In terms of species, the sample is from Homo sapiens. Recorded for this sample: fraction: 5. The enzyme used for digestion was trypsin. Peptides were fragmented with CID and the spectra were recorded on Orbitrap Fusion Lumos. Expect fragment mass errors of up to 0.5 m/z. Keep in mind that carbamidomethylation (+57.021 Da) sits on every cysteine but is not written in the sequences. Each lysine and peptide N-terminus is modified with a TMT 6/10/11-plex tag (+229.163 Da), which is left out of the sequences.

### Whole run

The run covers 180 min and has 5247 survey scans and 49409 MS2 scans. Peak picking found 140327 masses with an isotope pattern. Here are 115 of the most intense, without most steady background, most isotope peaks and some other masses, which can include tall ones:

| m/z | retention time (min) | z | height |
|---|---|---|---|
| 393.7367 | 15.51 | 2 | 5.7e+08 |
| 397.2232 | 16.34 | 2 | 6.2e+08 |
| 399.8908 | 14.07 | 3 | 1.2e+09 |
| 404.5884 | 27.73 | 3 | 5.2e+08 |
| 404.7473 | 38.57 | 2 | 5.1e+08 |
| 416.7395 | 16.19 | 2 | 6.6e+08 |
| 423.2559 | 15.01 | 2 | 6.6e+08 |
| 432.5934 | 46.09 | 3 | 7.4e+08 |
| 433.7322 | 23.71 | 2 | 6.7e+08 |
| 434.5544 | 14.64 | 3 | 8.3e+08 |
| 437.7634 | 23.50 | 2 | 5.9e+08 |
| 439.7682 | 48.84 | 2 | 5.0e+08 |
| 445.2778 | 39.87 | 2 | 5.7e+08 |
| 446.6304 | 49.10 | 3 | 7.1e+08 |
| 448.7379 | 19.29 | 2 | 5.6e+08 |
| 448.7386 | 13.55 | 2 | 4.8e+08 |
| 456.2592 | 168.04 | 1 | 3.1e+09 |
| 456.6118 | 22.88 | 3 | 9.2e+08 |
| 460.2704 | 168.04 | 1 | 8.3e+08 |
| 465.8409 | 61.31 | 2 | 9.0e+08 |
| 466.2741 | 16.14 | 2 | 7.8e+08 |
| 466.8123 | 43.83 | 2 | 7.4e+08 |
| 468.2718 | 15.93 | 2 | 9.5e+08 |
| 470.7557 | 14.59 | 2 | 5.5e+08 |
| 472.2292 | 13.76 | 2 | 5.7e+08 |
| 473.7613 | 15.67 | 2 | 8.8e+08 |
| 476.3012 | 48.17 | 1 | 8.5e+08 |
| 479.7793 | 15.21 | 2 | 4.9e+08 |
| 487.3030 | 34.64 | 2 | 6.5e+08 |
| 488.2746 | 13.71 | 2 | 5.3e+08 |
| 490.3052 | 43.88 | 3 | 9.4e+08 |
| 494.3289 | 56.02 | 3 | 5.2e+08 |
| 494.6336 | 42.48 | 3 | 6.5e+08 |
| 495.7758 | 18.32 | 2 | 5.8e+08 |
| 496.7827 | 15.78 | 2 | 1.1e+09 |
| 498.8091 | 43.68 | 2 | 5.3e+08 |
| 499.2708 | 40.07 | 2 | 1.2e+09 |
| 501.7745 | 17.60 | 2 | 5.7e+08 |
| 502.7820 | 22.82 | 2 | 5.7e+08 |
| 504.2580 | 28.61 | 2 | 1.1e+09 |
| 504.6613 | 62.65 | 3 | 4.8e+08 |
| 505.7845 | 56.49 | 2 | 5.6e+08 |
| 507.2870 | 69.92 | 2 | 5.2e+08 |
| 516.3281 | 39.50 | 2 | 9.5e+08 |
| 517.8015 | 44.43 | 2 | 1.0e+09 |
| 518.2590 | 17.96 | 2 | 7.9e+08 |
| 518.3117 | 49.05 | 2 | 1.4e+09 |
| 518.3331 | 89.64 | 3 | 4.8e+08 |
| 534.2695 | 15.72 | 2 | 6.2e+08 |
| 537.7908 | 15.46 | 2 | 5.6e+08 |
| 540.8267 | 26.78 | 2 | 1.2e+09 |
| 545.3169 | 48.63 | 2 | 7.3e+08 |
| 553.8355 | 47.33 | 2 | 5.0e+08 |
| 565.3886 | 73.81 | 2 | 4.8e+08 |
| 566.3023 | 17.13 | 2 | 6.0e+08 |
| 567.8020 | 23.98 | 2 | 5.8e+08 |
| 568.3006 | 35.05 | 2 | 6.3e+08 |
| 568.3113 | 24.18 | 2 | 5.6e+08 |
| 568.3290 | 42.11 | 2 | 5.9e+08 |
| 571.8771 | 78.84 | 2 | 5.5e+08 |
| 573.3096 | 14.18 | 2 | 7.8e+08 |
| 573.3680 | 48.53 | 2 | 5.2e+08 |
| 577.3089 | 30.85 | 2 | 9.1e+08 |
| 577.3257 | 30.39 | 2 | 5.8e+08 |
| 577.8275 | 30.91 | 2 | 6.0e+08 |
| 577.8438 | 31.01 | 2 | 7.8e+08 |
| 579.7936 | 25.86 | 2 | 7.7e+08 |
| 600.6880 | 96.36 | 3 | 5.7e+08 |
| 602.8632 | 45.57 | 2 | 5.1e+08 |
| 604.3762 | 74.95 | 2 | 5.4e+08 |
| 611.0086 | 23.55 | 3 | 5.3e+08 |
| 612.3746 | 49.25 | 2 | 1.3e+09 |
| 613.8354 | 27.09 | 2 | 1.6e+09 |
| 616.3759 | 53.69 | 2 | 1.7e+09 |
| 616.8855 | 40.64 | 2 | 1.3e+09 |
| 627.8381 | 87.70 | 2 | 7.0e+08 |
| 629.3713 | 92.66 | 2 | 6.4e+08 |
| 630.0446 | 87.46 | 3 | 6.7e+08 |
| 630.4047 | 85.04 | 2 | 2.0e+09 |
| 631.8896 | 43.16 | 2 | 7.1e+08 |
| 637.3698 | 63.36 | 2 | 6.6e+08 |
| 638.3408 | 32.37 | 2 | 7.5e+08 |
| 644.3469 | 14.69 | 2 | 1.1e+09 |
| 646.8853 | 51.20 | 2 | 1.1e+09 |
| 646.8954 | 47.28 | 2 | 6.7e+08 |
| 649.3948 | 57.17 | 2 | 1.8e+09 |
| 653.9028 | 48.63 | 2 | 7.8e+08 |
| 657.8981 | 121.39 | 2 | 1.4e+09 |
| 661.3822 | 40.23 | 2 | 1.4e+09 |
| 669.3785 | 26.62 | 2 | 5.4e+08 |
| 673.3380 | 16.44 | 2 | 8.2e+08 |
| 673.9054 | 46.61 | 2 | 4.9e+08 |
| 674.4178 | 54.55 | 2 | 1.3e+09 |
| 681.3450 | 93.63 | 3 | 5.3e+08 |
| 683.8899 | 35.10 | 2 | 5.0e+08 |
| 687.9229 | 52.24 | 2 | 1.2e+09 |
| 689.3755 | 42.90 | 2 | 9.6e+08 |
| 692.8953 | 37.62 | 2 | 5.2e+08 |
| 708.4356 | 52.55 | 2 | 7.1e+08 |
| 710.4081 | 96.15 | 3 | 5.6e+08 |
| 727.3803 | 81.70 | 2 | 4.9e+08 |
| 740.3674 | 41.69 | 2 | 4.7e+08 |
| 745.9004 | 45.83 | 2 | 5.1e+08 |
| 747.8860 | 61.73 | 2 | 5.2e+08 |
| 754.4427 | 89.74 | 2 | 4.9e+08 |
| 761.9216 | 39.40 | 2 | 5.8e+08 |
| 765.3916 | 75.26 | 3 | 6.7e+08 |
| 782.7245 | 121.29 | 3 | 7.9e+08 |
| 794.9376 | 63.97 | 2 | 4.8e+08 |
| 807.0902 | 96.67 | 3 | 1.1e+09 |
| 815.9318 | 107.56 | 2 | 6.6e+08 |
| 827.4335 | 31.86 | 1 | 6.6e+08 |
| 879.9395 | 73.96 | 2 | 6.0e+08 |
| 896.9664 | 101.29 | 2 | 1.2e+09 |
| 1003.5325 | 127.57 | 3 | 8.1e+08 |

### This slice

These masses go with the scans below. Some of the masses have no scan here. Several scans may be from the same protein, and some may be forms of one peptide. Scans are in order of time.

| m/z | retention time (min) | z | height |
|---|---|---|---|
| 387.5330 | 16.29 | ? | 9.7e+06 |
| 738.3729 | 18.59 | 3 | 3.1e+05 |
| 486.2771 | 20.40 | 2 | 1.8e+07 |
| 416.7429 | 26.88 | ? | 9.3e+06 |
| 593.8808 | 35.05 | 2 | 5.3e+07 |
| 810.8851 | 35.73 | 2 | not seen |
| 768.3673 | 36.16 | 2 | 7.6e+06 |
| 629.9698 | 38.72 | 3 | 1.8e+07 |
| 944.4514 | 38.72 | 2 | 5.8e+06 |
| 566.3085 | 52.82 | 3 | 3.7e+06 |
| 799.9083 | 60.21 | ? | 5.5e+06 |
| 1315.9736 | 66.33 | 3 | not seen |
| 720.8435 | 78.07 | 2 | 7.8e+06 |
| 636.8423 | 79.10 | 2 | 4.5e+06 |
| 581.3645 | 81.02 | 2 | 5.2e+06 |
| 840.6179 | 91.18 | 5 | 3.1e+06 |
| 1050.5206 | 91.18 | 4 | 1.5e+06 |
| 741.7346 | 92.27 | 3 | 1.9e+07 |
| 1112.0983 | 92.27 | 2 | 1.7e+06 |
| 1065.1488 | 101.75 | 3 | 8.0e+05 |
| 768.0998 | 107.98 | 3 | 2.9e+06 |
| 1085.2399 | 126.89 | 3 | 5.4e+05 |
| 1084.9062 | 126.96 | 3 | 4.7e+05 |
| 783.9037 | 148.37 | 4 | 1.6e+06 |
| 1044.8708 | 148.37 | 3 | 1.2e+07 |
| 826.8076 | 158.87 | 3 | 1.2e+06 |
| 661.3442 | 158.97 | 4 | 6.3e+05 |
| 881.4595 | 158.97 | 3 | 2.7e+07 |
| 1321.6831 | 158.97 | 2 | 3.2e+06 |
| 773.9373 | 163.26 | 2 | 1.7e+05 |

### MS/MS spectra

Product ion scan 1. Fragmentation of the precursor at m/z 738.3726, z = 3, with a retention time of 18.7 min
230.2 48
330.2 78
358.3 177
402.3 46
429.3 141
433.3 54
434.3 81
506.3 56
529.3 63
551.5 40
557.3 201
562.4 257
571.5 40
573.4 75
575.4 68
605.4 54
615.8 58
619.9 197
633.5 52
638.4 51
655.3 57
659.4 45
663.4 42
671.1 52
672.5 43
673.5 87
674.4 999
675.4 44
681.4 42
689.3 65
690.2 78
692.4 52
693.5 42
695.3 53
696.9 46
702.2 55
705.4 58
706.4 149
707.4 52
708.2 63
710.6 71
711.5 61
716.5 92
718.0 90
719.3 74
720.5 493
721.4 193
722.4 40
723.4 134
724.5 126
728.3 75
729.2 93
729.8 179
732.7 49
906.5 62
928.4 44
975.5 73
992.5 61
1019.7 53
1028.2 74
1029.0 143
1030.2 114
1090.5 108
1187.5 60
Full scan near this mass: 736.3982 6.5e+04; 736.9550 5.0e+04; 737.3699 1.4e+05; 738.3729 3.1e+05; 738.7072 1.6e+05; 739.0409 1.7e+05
Annotated peaks:
  562.4 y_9++
  619.9 y_10++ +D
  906.5 y_16++
  402.3 b_2 +GD
  975.5 b_8
  1090.5 b_9 +D
  358.3 y_1-H2O
ID: GDTSQAADDSASTTGSRK
Estimated probability: 90%

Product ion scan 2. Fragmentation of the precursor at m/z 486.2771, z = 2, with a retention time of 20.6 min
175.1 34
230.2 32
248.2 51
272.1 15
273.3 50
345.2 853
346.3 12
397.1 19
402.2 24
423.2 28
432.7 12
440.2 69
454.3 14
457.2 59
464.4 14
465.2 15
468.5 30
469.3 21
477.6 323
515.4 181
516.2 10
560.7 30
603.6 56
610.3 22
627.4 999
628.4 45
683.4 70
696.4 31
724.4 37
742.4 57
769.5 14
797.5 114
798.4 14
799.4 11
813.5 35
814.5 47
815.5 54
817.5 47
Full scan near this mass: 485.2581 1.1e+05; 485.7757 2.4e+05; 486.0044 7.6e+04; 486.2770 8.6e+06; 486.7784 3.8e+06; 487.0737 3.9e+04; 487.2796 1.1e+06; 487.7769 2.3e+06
Annotated peaks:
  175.1 y_1 +R
  457.2 y_4 +QGP
  627.4 y_6 +GL
  345.2 b_1 +D
  402.2 b_2 +G
  515.4 b_3 +L
  797.5 b_6 +QGP
  440.2 y_4-NH3
  610.3 y_6-NH3
  683.4 b_5-NH3
  477.6 prec-H2O++
  516.2 b_3 isotope
  628.4 y_6 isotope
  798.4 b_6 isotope
ID: DGLQGPR
Estimated probability: 65%

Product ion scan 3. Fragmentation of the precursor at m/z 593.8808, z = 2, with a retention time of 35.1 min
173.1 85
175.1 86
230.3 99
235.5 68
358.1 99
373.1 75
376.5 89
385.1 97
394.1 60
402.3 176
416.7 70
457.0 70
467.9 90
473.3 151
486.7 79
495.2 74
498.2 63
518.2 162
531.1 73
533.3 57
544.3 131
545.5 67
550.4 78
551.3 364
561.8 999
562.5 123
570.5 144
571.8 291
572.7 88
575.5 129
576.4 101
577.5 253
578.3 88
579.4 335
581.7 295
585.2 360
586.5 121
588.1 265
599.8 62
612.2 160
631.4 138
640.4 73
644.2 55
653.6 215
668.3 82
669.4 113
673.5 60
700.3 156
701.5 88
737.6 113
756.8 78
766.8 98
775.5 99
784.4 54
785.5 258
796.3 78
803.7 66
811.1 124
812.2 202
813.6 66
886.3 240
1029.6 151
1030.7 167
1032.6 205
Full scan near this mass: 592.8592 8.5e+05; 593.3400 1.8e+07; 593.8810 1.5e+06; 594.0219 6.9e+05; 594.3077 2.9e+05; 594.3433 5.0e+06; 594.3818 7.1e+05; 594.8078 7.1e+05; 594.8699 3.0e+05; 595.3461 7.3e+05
Annotated peaks:
  518.2 y_3 +AAK
  785.5 y_6 +PVA
  886.3 y_7 +T
  402.3 b_2 +AT
  669.4 b_5 +PVA
  358.1 y_1-H2O
  585.2 prec-H2O++
ID: ATPVAAAK
Estimated probability: 30%

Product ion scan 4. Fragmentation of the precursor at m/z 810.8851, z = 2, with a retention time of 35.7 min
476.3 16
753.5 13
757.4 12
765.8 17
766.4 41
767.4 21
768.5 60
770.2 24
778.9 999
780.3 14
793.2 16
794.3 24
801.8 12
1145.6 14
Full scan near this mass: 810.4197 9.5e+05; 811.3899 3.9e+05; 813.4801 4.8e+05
Annotated peaks:
  770.2 y_8
  794.3 b_6
  766.4 a_6
ID: FVSSGSGGGYGGGM[+15.9949]R
Estimated probability: 60%

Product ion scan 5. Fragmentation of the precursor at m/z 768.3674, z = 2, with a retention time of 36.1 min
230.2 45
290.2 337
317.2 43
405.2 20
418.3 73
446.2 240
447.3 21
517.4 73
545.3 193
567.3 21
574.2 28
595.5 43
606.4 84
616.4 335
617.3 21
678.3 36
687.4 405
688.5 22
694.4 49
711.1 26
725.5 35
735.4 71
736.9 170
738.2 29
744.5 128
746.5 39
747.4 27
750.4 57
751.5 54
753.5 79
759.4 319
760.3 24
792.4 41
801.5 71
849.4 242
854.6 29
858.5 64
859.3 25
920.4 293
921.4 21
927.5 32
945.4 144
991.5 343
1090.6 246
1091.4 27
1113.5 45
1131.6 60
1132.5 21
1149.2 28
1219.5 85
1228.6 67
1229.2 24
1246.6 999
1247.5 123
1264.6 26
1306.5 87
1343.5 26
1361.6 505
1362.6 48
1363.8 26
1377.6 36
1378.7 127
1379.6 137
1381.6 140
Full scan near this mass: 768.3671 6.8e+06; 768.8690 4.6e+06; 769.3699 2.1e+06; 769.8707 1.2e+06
Annotated peaks:
  290.2 y_2 +DR
  405.2 y_3 +D
  678.3 y_5 +SW
  735.4 y_6 +G
  792.4 y_7 +G
  849.4 y_8 +G
  920.4 y_9 +A
  991.5 y_10 +A
  1090.6 y_11 +V
  1219.5 y_12 +E
  317.2 b_1 +S
  446.2 b_2 +E
  545.3 b_3 +V
  616.4 b_4 +A
  687.4 b_5 +A
  744.5 b_6 +G
  801.5 b_7 +G
  858.5 b_8 +G
  945.4 b_9 +S
  1131.6 b_10 +W
  1246.6 b_11 +D
  1361.6 b_12 +D
  574.2 y_4-NH3
  927.5 b_9-H2O
  1113.5 b_10-H2O
  1228.6 b_11-H2O
  418.3 a_2
  517.4 a_3
  759.4 prec-H2O++
  447.3 b_2 isotope
  617.3 b_4 isotope
  688.5 b_5 isotope
  859.3 b_8 isotope
  921.4 y_9 isotope
  1091.4 y_11 isotope
  1132.5 b_10 isotope
  1247.5 b_11 isotope
  1362.6 b_12 isotope
ID: SEVAAGGGSWDDR
Estimated probability: 99%

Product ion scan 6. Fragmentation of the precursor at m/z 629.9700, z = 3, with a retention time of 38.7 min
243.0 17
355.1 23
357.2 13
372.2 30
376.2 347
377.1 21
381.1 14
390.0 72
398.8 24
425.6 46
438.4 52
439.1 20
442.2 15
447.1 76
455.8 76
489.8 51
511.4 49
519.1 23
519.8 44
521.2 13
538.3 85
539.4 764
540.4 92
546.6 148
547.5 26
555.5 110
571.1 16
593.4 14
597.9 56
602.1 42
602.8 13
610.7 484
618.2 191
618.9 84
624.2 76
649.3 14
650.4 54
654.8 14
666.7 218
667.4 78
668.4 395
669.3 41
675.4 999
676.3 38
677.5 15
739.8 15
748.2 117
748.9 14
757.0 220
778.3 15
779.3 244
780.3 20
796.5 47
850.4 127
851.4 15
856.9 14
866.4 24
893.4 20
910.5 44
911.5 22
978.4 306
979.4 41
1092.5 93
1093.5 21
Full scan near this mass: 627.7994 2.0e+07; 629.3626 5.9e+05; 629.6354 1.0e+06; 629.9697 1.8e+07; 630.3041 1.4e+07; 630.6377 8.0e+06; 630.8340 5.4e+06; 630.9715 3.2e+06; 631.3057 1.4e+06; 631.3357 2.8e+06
Annotated peaks:
  376.2 y_1 +K
  539.4 y_2 +Y
  668.4 y_3 +E
  796.5 y_4 +Q
  398.8 y_4++
  910.5 y_5 +N
  455.8 y_5++
  519.8 y_6++ +Q
  555.5 y_7++ +A
  519.1 b_2 +CE
  779.3 b_4 +ME
  850.4 b_5 +A
  425.6 b_5++
  978.4 b_6 +Q
  489.8 b_6++
  1092.5 b_7 +N
  610.7 b_8++ +Q
  675.4 b_9++ +E
  757.0 b_10++ +Y
  893.4 y_5-NH3
  666.7 b_9-H2O++ or b_9-NH3++
  748.2 b_10-H2O++ or b_10-NH3++
  377.1 y_1 isotope
  540.4 y_2 isotope
  669.3 y_3 isotope
  780.3 b_4 isotope
  851.4 b_5 isotope
  911.5 y_5 isotope
  979.4 b_6 isotope
  1093.5 b_7 isotope
ID: CEMEAQNQEYK
Estimated probability: 99%

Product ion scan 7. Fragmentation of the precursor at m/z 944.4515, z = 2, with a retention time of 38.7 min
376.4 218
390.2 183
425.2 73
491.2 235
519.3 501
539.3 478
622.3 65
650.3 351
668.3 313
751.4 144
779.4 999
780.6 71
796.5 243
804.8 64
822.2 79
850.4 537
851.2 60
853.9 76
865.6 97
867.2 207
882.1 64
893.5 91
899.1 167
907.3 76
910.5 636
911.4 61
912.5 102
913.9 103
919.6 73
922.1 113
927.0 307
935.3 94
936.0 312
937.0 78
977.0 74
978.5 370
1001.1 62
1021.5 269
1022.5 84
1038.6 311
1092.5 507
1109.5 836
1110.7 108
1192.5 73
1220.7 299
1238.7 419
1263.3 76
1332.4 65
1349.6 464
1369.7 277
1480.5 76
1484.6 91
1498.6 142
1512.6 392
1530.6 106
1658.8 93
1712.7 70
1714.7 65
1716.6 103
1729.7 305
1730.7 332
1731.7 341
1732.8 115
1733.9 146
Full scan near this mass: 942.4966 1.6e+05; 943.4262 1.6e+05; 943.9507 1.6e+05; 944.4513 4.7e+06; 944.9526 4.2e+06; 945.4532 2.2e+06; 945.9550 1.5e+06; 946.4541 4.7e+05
The same neutral mass as scan 6, in a different charge state and at about the same time. The peaks in common include scan 6's b_5, b_6, b_7, y_1, y_2, y_3, y_4 and y_5.
Annotated peaks:
  376.4 y_1 +K
  539.3 y_2 +Y
  668.3 y_3 +E
  796.5 y_4 +Q
  910.5 y_5 +N
  1038.6 y_6 +Q
  1109.5 y_7 +A
  1238.7 y_8 +E
  1369.7 y_9 +M
  1498.6 y_10 +E
  390.2 b_1 +C
  519.3 b_2 +E
  650.3 b_3 +M
  779.4 b_4 +E
  850.4 b_5 +A
  978.5 b_6 +Q
  1092.5 b_7 +N
  1349.6 b_9 +QE
  1512.6 b_10 +Y
  893.5 y_5-NH3
  1021.5 y_6-NH3
  1332.4 b_9-NH3
  491.2 a_2
  622.3 a_3
  751.4 a_4
  1192.5 a_8
  1220.7 b_8 or y_8-H2O
  935.3 prec-H2O++
  851.2 b_5 isotope
  911.4 y_5 isotope
  1022.5 y_6-NH3 isotope
ID: CEMEAQNQEYK
Estimated probability: 99%

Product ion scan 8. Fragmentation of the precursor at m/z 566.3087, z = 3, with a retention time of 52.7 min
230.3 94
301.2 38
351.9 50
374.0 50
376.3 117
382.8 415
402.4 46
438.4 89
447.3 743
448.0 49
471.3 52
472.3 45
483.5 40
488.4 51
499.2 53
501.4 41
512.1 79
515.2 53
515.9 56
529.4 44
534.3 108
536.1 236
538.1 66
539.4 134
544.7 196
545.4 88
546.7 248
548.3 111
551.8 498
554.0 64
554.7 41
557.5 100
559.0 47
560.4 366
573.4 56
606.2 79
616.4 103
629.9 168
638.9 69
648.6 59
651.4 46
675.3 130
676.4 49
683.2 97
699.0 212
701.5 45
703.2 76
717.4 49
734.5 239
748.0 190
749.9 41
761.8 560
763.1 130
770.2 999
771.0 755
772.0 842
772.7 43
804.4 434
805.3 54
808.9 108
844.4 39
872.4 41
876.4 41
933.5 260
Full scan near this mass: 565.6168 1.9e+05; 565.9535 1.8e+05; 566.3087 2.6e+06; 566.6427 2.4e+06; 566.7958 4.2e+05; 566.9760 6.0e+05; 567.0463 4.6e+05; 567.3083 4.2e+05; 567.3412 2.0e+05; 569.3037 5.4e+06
Annotated peaks:
  382.8 y_4++
  447.3 y_5++ +E
  648.6 y_8++ +CLE
  699.0 y_9++ +T
  301.2 b_1 +A
  675.3 b_4 +TCL
  804.4 b_5 +E
  933.5 b_6 +E
  761.8 b_9++ +MTK
  616.4 y_3-NH3
  438.4 y_5-H2O++
  534.3 a_3
  560.4 prec-H2O+++
  676.4 b_4 isotope
  805.3 b_5 isotope
ID: ATCLEEMTKR
Estimated probability: 98%

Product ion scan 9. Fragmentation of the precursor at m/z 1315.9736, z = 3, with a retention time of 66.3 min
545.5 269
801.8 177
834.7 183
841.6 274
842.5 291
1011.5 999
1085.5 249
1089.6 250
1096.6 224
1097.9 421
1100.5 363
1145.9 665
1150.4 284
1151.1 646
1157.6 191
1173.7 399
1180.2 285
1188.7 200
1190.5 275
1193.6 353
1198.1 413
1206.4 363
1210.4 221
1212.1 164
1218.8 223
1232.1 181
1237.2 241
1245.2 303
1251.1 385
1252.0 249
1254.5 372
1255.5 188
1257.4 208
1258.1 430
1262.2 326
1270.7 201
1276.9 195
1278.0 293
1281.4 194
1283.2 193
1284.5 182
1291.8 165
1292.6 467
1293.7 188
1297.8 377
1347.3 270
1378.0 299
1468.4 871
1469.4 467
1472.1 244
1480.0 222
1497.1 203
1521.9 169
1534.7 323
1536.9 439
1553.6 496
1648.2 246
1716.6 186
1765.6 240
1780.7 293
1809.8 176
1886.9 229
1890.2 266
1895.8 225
Annotated peaks:
  841.6 y_8
  1011.5 y_10 +GL
  1254.5 y_12 +QN[+0.9840]
  1100.5 y_19++
  1151.1 y_20++ +T
  1536.9 y_26++
  1809.8 y_31++
  1089.6 b_8
  1096.6 b_15++
  1468.4 b_22++
  1497.1 b_23++ +G
  1553.6 b_24++ +L
  545.5 b_3 or b_8++
  1765.6 y_30++ or b_28++
  1255.5 y_12 isotope
ID: VSEEAESQQQWDTSKGEQVSQN[+0.9840]GLPAEQGSPR
Estimated probability: 85%

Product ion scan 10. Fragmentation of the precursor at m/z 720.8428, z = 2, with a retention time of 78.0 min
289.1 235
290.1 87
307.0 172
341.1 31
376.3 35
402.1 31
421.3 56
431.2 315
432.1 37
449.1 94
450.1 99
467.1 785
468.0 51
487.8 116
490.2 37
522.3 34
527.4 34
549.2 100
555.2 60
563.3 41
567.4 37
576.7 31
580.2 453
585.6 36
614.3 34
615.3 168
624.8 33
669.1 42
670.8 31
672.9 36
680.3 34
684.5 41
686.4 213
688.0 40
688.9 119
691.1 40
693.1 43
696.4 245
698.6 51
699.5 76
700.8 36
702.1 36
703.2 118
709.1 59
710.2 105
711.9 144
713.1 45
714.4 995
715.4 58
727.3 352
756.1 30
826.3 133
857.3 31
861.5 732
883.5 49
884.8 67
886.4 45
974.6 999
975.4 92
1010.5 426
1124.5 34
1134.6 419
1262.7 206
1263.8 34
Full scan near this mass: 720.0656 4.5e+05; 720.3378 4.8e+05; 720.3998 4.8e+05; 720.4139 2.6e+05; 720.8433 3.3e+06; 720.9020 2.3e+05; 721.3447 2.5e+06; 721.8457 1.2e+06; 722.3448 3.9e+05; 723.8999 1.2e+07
Annotated peaks:
  307.0 y_2 +QC
  467.1 y_3 +C
  580.2 y_4 +L
  727.3 y_5 +F
  826.3 y_6 +V
  1010.5 y_8 +PS
  1124.5 y_9 +N
  431.2 b_2 +SN
  615.3 b_4 +PS
  714.4 b_5 +V
  861.5 b_6 +F
  974.6 b_7 +L
  1134.6 b_8 +C
  1262.7 b_9 +Q
  289.1 y_2-H2O
  449.1 y_3-H2O
  450.1 y_3-NH3
  710.2 y_5-NH3
  696.4 b_5-H2O
  686.4 a_5
  711.9 prec-H2O++
  432.1 b_2 isotope
  468.0 y_3 isotope
  715.4 b_5 isotope
  975.4 b_7 isotope
  1263.8 b_9 isotope
ID: SNPSVFLCQC
Estimated probability: 99%

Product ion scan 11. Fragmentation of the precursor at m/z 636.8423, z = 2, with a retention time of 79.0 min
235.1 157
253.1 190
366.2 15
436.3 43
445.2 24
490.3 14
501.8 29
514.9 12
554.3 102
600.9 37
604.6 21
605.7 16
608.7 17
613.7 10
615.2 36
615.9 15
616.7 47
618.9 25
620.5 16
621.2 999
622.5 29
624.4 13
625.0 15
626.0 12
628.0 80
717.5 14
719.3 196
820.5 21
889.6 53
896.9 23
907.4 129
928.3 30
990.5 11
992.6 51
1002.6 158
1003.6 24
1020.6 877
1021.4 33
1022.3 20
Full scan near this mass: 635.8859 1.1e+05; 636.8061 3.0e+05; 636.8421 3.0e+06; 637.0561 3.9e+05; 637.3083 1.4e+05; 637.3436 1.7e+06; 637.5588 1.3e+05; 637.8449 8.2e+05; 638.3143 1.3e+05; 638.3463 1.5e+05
Annotated peaks:
  253.1 y_2 +PH
  366.2 y_3 +L
  554.3 y_5 +TS
  490.3 b_2 +FL
  719.3 b_4 +ND
  820.5 b_5 +T
  907.4 b_6 +S
  1020.6 b_7 +L
  235.1 y_2-H2O
  889.6 b_6-H2O
  1002.6 b_7-H2O
  992.6 a_7
  628.0 prec-H2O++
  1021.4 b_7 isotope
ID: FLNDTSLPH
Estimated probability: 99%

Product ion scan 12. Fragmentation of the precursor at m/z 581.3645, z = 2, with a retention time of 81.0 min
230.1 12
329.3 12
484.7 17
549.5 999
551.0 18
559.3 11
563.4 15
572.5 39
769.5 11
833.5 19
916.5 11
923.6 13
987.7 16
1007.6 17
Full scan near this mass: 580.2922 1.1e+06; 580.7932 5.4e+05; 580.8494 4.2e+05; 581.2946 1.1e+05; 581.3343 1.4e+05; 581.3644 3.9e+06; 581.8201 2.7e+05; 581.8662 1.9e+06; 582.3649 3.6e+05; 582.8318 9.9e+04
Annotated peaks:
  987.7 b_7
  572.5 prec-H2O++
ID: VLLTM[+15.9949]IAR
Estimated probability: 90%

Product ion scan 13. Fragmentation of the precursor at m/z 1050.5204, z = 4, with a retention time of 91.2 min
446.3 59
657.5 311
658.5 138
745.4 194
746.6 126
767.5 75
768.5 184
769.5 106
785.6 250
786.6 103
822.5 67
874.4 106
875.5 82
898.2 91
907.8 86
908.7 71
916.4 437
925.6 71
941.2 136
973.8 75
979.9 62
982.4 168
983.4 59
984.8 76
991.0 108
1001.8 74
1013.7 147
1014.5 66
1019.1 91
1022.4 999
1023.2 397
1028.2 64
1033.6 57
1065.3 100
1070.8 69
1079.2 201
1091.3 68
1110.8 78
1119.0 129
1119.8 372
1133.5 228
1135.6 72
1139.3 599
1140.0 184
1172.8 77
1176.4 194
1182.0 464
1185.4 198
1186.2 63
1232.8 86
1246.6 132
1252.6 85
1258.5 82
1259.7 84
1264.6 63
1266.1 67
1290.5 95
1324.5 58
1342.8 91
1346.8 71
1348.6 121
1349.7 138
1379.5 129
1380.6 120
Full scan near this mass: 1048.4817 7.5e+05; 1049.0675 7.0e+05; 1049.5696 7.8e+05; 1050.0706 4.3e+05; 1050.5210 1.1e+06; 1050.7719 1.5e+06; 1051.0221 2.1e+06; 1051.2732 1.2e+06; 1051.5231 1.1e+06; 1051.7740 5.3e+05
Annotated peaks:
  657.5 y_4
  785.6 y_5 +Q
  916.4 y_12++
  1232.8 y_18++
  941.2 y_21+++ +ELN
  446.3 b_2 +TD
  745.4 b_5 +EAV
  874.4 b_6 +E
  1135.6 b_8 +CT
  1264.6 b_9 +E
  1379.5 b_10 +D
  982.4 b_15++
  1079.2 b_17++ +GH
  1139.3 b_26+++
  767.5 y_5-H2O
  768.5 y_5-NH3
  1342.8 y_10-NH3
  1022.4 y_23+++ or y_14++
  1185.4 b_19++ or y_27+++
  658.5 y_4 isotope
  769.5 y_5-NH3 isotope
  786.6 y_5 isotope
  1380.6 b_10 isotope
ID: TDEAVECTEDELNNLGHPDNKEQTTDQPLAK
Estimated probability: 99%

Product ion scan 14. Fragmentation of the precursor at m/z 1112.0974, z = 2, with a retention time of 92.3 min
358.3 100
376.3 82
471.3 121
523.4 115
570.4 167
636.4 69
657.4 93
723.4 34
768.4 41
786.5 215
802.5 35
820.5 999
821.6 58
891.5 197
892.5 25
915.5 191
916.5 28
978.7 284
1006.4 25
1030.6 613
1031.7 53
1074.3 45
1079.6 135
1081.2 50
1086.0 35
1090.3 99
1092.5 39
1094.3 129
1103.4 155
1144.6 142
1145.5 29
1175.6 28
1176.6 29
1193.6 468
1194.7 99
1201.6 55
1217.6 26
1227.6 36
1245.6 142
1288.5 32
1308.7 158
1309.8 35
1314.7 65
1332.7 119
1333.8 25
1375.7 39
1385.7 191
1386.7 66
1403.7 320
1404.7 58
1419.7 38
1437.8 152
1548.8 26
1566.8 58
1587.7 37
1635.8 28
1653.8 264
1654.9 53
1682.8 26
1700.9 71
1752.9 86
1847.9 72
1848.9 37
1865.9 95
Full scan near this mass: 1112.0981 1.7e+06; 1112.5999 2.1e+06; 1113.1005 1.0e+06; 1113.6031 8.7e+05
Annotated peaks:
  376.3 y_1 +K
  523.4 y_2 +F
  636.4 y_3 +L
  723.4 y_4 +S
  820.5 y_5 +P
  891.5 y_6 +A
  978.7 y_7 +S
  1079.6 y_8 +T
  1193.6 y_9 +N
  1308.7 y_10 +D
  1437.8 y_11 +E
  1566.8 y_12 +E
  1653.8 y_13 +S
  1752.9 y_14 +V
  1865.9 y_15 +L
  471.3 b_2 +QL
  570.4 b_3 +V
  657.4 b_4 +S
  786.5 b_5 +E
  915.5 b_6 +E
  1030.6 b_7 +D
  1144.6 b_8 +N
  1245.6 b_9 +T
  1332.7 b_10 +S
  1403.7 b_11 +A
  1587.7 b_13 +PS
  1700.9 b_14 +L
  1847.9 b_15 +F
  802.5 y_5-H2O
  1175.6 y_9-H2O
  1176.6 y_9-NH3
  1419.7 y_11-H2O
  1548.8 y_12-H2O
  1635.8 y_13-H2O
  768.4 b_5-H2O
  1227.6 b_9-H2O
  1314.7 b_10-H2O
  1385.7 b_11-H2O
  1682.8 b_14-H2O
  1217.6 a_9
  1375.7 a_11
  358.3 b_1 or y_1-H2O
  1103.4 prec-H2O++
  821.6 y_5 isotope
  892.5 y_6 isotope
  916.5 b_6 isotope
  1031.7 b_7 isotope
  1145.5 b_8 isotope
  1194.7 y_9 isotope
  1309.8 y_10 isotope
  1333.8 b_10 isotope
  1404.7 b_11 isotope
  1654.9 y_13 isotope
ID: QLVSEEDNTSAPSLFK
Estimated probability: 99%

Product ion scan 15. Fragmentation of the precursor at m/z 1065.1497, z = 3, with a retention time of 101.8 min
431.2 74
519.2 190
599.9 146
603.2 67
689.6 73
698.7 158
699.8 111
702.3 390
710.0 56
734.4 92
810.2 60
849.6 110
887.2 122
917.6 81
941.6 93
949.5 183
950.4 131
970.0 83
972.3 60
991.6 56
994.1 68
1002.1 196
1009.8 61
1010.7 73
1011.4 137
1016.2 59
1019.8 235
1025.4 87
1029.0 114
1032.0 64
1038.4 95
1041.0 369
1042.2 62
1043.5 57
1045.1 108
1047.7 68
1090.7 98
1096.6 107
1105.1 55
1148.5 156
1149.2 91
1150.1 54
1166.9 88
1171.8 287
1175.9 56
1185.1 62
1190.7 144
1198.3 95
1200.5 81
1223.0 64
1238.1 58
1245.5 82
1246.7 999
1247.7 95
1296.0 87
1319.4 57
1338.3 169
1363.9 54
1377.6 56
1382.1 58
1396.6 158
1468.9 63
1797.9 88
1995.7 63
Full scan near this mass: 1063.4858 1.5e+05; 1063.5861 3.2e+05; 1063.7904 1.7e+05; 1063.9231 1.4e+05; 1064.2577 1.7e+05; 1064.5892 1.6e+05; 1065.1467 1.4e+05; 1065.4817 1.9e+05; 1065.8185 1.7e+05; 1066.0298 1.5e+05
Annotated peaks:
  1396.6 y_13
  698.7 y_13++
  734.4 y_14++ +A
  994.1 y_19++
  1166.9 b_20++
  1148.5 y_11-H2O
ID: M[+15.9949]SEAGEEQPMETTGATENGHEAVPEASR selected as M+3
Estimated probability: 30%
Lower-ranked matches: DCAVDPTCVLCM[+15.9949]ECFLGSIHRDHR (20%)
The fragments do not clearly separate these candidates.

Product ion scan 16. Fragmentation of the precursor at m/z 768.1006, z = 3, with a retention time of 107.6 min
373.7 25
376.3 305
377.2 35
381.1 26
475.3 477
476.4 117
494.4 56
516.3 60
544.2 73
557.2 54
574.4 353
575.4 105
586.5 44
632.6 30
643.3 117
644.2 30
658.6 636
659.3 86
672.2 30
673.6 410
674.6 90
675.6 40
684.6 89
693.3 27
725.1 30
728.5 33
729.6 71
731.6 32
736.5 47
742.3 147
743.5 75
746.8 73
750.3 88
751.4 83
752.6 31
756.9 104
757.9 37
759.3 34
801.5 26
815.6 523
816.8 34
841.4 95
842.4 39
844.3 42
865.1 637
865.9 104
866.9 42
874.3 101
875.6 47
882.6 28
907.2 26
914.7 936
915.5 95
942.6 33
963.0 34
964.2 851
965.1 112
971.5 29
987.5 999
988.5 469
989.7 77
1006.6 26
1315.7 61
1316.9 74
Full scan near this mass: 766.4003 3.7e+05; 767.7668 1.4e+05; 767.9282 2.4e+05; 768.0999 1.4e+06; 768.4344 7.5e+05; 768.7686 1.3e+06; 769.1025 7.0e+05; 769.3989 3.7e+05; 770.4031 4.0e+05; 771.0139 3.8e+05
Annotated peaks:
  376.3 y_1 +K
  475.3 y_2 +V
  574.4 y_3 +V
  673.6 y_4 +V
  1315.7 y_10
  658.6 y_10++
  586.5 b_3 +NEL
  874.3 b_5 +CQ
  987.5 b_6 +L
  684.6 b_10++
  815.6 b_12++ +YV
  865.1 b_13++ +V
  914.7 b_14++ +V
  964.2 b_15++ +V
  756.9 b_11-H2O++
  377.2 y_1 isotope
  476.4 y_2 isotope
  575.4 y_3 isotope
  674.6 y_4 isotope
  988.5 b_6 isotope
ID: NELCQLPPEGYVVVVK
Estimated probability: 99%

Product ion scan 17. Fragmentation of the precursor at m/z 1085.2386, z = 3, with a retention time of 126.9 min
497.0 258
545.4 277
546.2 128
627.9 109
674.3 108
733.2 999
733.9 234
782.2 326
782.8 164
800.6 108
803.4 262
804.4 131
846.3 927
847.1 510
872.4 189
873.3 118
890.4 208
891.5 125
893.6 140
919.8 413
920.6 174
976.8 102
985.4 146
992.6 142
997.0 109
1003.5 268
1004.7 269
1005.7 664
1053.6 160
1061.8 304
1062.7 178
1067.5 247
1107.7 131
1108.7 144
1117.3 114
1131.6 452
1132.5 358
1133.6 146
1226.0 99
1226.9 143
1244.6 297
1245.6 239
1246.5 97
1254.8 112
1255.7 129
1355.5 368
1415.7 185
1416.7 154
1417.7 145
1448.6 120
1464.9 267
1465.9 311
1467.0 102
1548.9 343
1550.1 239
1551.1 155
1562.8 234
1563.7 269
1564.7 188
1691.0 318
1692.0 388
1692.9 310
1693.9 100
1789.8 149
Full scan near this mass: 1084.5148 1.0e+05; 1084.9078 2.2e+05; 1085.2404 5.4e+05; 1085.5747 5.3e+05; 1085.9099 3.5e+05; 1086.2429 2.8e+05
Annotated peaks:
  893.6 y_3 +CKK
  992.6 y_4 +V
  497.0 y_4++
  1107.7 y_5 +D
  1254.8 y_6 +F
  627.9 y_6++
  1464.9 y_8 +PL
  733.2 y_8++
  1691.0 y_10 +PE
  846.3 y_10++
  919.8 y_11++ +F
  1005.7 y_13++ +GN[+0.9840]
  1061.8 y_14++ +L
  1355.5 y_19++
  1448.6 y_21++ +AD
  545.4 b_3 +EAD
  674.3 b_4 +E
  803.4 b_5 +E
  890.4 b_6 +S
  1003.5 b_7 +L
  1244.6 b_9 +QL
  1563.7 b_12 +GN[+0.9840]F
  782.2 b_12++
  1789.8 b_14 +PE
  872.4 b_6-H2O
  985.4 b_7-H2O
  1131.6 b_8 or b_18++
  546.2 b_3 isotope
  804.4 b_5 isotope
  873.3 b_6-H2O isotope
  891.5 b_6 isotope
  1245.6 b_9 isotope
  1564.7 b_12 isotope
  1692.0 y_10 isotope
ID: EADEESLQLGN[+0.9840]FPEPLFDVCKK
Estimated probability: 60%
Lower-ranked matches: EADEESLQLGNFPEPLFDVCKK selected as M+1 (20%); EADEESLQ[+0.9840]LGNFPEPLFDVCKK (10%)

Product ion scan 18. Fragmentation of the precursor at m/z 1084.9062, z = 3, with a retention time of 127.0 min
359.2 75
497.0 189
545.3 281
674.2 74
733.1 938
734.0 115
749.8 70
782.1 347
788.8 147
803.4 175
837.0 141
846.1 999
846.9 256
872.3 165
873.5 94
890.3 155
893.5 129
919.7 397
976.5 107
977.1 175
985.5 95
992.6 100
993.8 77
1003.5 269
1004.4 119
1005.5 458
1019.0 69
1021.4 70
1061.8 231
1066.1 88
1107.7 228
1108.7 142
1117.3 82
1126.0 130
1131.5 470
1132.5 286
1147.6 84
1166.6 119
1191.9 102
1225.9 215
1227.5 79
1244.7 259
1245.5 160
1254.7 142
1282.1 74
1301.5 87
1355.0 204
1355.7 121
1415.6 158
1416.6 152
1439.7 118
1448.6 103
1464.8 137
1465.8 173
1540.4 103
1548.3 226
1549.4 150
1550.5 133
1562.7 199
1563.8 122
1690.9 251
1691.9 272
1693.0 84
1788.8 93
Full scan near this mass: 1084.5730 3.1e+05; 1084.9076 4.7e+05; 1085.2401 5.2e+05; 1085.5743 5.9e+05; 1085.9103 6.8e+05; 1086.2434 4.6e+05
Annotated peaks:
  893.5 y_3 +CKK
  992.6 y_4 +V
  497.0 y_4++
  1107.7 y_5 +D
  1254.7 y_6 +F
  1464.8 y_8 +PL
  733.1 y_8++
  1690.9 y_10 +PE
  846.1 y_10++
  919.7 y_11++ +F
  976.5 y_12++ +N
  1005.5 y_13++ +G
  1061.8 y_14++ +L
  1126.0 y_15++ +Q
  788.8 y_16+++ +L
  1225.9 y_17++ +S
  1355.0 y_19++ +EE
  359.2 b_1 +E
  545.3 b_3 +AD
  674.2 b_4 +E
  803.4 b_5 +E
  890.3 b_6 +S
  1003.5 b_7 +L
  1131.5 b_8 +Q
  1244.7 b_9 +L
  1415.6 b_11 +GN
  1562.7 b_12 +F
  782.1 b_12++
  1788.8 b_14 +PE
  872.3 b_6-H2O
  985.5 b_7-H2O
  1227.5 b_9-NH3
  873.5 b_6-H2O isotope
  1004.4 b_7 isotope
  1108.7 y_5 isotope
  1132.5 b_8 isotope
  1245.5 b_9 isotope
  1416.6 b_11 isotope
  1563.8 b_12 isotope
  1691.9 y_10 isotope
ID: EADEESLQLGNFPEPLFDVCKK
Estimated probability: 99%

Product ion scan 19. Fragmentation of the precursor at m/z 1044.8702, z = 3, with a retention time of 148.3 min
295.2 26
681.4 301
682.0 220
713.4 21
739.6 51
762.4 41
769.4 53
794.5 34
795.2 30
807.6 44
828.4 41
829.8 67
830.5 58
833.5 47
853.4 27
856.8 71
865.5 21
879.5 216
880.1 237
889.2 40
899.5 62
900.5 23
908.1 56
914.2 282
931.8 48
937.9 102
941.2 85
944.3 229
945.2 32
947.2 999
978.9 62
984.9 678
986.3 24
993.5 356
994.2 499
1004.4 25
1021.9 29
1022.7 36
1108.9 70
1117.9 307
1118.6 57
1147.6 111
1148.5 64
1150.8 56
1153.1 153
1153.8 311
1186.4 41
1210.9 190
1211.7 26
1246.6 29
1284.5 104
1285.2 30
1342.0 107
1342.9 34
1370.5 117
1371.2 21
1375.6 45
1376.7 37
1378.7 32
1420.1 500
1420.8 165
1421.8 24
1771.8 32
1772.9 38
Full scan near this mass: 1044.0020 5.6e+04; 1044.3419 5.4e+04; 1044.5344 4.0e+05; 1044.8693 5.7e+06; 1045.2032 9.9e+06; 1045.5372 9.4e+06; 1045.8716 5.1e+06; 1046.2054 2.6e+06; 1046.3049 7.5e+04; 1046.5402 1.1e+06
Annotated peaks:
  295.2 y_2 +LY
  713.4 y_6
  828.4 y_7 +D
  899.5 y_8 +A
  1147.6 y_10 +TF
  1246.6 y_11 +V
  1375.6 y_12 +E
  1771.8 y_16
  1150.8 y_19++ +GNK
  1186.4 y_20++ +A
  1378.7 y_24++
  762.4 b_5
  833.5 b_6 +A
  1004.4 b_8 +GN
  681.4 b_9++ +K
  794.5 b_11++ +PE
  879.5 b_13++ +AV
  944.3 b_14++ +E
  993.5 b_15++ +V
  1117.9 b_17++ +TF
  1153.1 b_18++ +A
  1210.9 b_19++ +D
  1284.5 b_20++ +F
  1342.0 b_21++ +D
  1370.5 b_22++ +G
  1420.1 b_23++ +V
  900.5 y_8 isotope
  1148.5 y_10 isotope
  1376.7 y_12 isotope
  1772.9 y_16 isotope
ID: FENAAAGNKPEAVEVTFADFDGVLY
Estimated probability: 99%

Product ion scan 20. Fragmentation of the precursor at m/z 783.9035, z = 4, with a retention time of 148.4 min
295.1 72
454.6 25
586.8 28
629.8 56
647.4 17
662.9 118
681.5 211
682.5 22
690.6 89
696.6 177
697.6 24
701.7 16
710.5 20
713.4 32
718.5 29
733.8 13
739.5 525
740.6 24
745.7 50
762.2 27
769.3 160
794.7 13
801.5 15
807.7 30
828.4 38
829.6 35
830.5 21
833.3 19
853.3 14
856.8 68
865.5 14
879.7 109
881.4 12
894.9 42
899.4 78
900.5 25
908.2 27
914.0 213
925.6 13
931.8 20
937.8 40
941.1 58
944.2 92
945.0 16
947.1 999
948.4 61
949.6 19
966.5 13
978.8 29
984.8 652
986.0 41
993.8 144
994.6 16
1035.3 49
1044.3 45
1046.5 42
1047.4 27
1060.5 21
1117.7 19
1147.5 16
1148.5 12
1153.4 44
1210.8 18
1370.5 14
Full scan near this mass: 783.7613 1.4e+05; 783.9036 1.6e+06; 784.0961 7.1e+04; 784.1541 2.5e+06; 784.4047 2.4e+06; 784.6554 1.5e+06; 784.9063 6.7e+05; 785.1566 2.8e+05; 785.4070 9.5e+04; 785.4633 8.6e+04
Same neutral mass as scan 19, in a different charge state and at about the same time. Recurring here: scan 19's b_13++, b_14++, b_15++, b_18++, y_2, y_6, y_7 and y_8.
Annotated peaks:
  295.1 y_2 +LY
  713.4 y_6
  828.4 y_7 +D
  899.4 y_8 +A
  1046.5 y_9 +F
  681.5 b_9++
  879.7 b_13++
  944.2 b_14++ +E
  993.8 b_15++ +V
  1044.3 b_16++ +T
  1153.4 b_18++ +FA
  984.8 b_15-H2O++
  900.5 y_8 isotope
  1047.4 y_9 isotope
ID: FENAAAGNKPEAVEVTFADFDGVLY
Estimated probability: 99%

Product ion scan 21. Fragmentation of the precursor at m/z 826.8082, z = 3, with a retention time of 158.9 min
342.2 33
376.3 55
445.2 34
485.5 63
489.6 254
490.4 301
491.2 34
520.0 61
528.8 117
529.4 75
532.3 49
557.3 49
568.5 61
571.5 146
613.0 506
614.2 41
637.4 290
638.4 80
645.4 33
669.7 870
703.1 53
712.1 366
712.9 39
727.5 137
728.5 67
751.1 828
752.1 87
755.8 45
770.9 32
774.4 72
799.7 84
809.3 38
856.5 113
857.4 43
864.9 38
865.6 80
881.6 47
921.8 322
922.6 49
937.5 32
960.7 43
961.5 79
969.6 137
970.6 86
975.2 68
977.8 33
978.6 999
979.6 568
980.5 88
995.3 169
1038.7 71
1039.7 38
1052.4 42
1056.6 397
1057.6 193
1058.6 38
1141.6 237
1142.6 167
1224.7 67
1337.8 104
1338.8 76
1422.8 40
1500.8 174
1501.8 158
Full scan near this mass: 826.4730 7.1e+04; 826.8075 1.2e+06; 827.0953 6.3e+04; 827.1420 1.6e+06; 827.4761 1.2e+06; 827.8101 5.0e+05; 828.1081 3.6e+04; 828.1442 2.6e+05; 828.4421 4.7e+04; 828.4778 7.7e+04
Annotated peaks:
  376.3 y_1 +K
  490.4 y_2 +N
  637.4 y_3 +F
  881.6 y_5 +ML
  978.6 y_6 +P
  489.6 y_6++
  1141.6 y_7 +Y
  571.5 y_7++
  1422.8 y_10 +PAL
  712.1 y_10++
  557.3 b_3 +DLV
  727.5 b_5 +GL
  856.5 b_6 +E
  969.6 b_7 +L
  1056.6 b_8 +S
  528.8 b_8++
  1224.7 b_10 +PA
  613.0 b_10++
  1337.8 b_11 +L
  669.7 b_11++
  1500.8 b_12 +Y
  751.1 b_12++
  799.7 b_13++ +P
  921.8 b_15++ +ML
  995.3 b_16++ +F
  960.7 y_6-H2O
  1038.7 b_8-H2O
  568.5 b_9-H2O++
  529.4 a_3
  491.2 y_2 isotope
  638.4 y_3 isotope
  728.5 b_5 isotope
  857.4 b_6 isotope
  970.6 b_7 isotope
  979.6 y_6 isotope
  1039.7 b_8-H2O isotope
  1057.6 b_8 isotope
  1142.6 y_7 isotope
  1338.8 b_11 isotope
  1501.8 b_12 isotope
ID: DLVGLELSPALYPMLFNK
Estimated probability: 99%

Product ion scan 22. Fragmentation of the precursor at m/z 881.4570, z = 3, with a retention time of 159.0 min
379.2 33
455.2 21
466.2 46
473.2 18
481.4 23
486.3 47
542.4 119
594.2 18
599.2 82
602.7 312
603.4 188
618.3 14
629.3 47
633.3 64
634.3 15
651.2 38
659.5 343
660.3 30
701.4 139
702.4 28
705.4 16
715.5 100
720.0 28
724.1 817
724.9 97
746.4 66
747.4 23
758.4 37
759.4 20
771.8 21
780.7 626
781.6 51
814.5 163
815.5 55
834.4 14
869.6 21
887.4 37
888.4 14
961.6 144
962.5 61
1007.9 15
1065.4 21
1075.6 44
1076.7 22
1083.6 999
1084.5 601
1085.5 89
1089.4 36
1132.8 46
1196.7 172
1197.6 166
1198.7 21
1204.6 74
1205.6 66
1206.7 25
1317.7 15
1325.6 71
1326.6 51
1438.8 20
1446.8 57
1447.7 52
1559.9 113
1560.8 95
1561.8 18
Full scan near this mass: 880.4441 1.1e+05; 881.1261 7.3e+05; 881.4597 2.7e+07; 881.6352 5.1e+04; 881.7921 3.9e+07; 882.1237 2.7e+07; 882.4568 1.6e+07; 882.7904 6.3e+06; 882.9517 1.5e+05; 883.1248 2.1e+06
Annotated peaks:
  379.2 y_3 +FGR
  466.2 y_4 +S
  629.3 y_5 +Y
  758.4 y_6 +E
  887.4 y_7 +E
  1083.6 y_9 +PV
  542.4 y_9++
  1196.7 y_10 +I
  599.2 y_10++
  1325.6 y_11 +E
  1438.8 y_12 +L
  720.0 y_12++
  701.4 b_5
  814.5 b_6 +L
  961.6 b_7 +F
  1075.6 b_8 +N
  1204.6 b_9 +E
  1317.7 b_10 +L
  659.5 b_10++
  1446.8 b_11 +E
  724.1 b_11++
  1559.9 b_12 +I
  780.7 b_12++
  1132.8 b_18++
  1065.4 y_9-H2O
  455.2 b_3-H2O
  702.4 b_5 isotope
  759.4 y_6 isotope
  815.5 b_6 isotope
  888.4 y_7 isotope
  1076.7 b_8 isotope
  1084.5 y_9 isotope
  1205.6 b_9 isotope
  1326.6 y_11 isotope
  1447.7 b_11 isotope
  1560.8 b_12 isotope
ID: SGVEVLFNELEIPVEEYSFGR
Estimated probability: 99%

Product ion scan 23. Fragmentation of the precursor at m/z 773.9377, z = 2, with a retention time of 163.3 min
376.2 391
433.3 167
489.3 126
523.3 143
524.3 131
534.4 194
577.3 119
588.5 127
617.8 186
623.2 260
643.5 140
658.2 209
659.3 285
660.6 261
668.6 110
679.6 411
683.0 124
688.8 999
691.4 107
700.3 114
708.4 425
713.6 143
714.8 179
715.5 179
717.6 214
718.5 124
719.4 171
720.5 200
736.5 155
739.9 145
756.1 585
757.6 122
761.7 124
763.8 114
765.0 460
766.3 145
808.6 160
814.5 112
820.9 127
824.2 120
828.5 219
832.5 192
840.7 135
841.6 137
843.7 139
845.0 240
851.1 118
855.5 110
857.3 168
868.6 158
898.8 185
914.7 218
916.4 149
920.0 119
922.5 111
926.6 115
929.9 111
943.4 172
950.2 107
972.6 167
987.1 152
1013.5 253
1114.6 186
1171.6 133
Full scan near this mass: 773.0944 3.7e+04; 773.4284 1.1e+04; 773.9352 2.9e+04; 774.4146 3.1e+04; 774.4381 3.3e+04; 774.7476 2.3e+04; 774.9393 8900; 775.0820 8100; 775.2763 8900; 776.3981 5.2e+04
Annotated peaks: nothing assigned
ID: no peptide assigned

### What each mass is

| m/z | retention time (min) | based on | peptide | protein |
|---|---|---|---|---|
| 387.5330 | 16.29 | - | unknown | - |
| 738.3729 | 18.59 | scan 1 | GDTSQAADDSASTTGSRK | ZBTB1 |
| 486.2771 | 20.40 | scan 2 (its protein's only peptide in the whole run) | DGLQGPR (uncertain) | MEGF8, if the peptide is right (rests on one peptide) |
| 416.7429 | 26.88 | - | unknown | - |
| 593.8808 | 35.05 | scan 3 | ATPVAAAK (only a guess) | MAP1S, if the peptide is right |
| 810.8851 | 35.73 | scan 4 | FVSSGSGGGYGGGM[+15.9949]R (uncertain) | KRT15 (or a close relative), if the peptide is right |
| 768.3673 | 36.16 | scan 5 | SEVAAGGGSWDDR | MAP1S |
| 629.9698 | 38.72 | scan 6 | CEMEAQNQEYK | KRT15 (or a close relative) |
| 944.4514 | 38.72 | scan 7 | CEMEAQNQEYK | KRT15 (or a close relative) |
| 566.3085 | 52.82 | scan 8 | ATCLEEMTKR | QTRT1 |
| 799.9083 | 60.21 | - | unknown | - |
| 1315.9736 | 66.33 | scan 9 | VSEEAESQQQWDTSKGEQVSQN[+0.9840]GLPAEQGSPR | SPTBN1 |
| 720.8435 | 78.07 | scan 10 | SNPSVFLCQC | PSMG1 |
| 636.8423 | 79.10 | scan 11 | FLNDTSLPH | MYO1B |
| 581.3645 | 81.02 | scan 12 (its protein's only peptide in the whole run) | VLLTM[+15.9949]IAR | SEC22B (rests on one peptide) |
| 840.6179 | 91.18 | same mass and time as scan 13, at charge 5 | TDEAVECTEDELNNLGHPDNKEQTTDQPLAK | MALT1 |
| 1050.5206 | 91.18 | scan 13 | TDEAVECTEDELNNLGHPDNKEQTTDQPLAK | MALT1 |
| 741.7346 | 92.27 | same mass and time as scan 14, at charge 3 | QLVSEEDNTSAPSLFK | COG1 |
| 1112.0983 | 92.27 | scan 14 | QLVSEEDNTSAPSLFK | COG1 |
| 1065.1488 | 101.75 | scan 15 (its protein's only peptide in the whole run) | M[+15.9949]SEAGEEQPMETTGATENGHEAVPEASR selected as M+3 (only a guess) | HNRNPAB, if the peptide is right (rests on one peptide) |
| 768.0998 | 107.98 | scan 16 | NELCQLPPEGYVVVVK | PTK2B |
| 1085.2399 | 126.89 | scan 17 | EADEESLQLGN[+0.9840]FPEPLFDVCKK (modification uncertain) | ZBTB1 |
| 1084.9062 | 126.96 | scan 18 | EADEESLQLGNFPEPLFDVCKK | ZBTB1 |
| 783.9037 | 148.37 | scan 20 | FENAAAGNKPEAVEVTFADFDGVLY | ARPC2 |
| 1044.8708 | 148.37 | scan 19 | FENAAAGNKPEAVEVTFADFDGVLY | ARPC2 |
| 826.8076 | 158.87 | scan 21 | DLVGLELSPALYPMLFNK | NF1 |
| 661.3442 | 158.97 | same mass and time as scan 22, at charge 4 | SGVEVLFNELEIPVEEYSFGR | MYO1B |
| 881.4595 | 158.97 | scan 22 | SGVEVLFNELEIPVEEYSFGR | MYO1B |
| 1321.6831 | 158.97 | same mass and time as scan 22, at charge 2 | SGVEVLFNELEIPVEEYSFGR | MYO1B |
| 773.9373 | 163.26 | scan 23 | unknown | - |

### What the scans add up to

- Scans 1, 17 and 18: 2 peptides of Zinc finger and BTB domain-containing protein 1 (ZBTB1, Q9Y2K1). These scans cover residues 174-195 and 286-303 of its 713 residues.
- Scans 11 and 22: 2 peptides of Unconventional myosin-Ib (MYO1B, O43795). These scans cover residues 499-507 and 662-682 of its 1136 residues.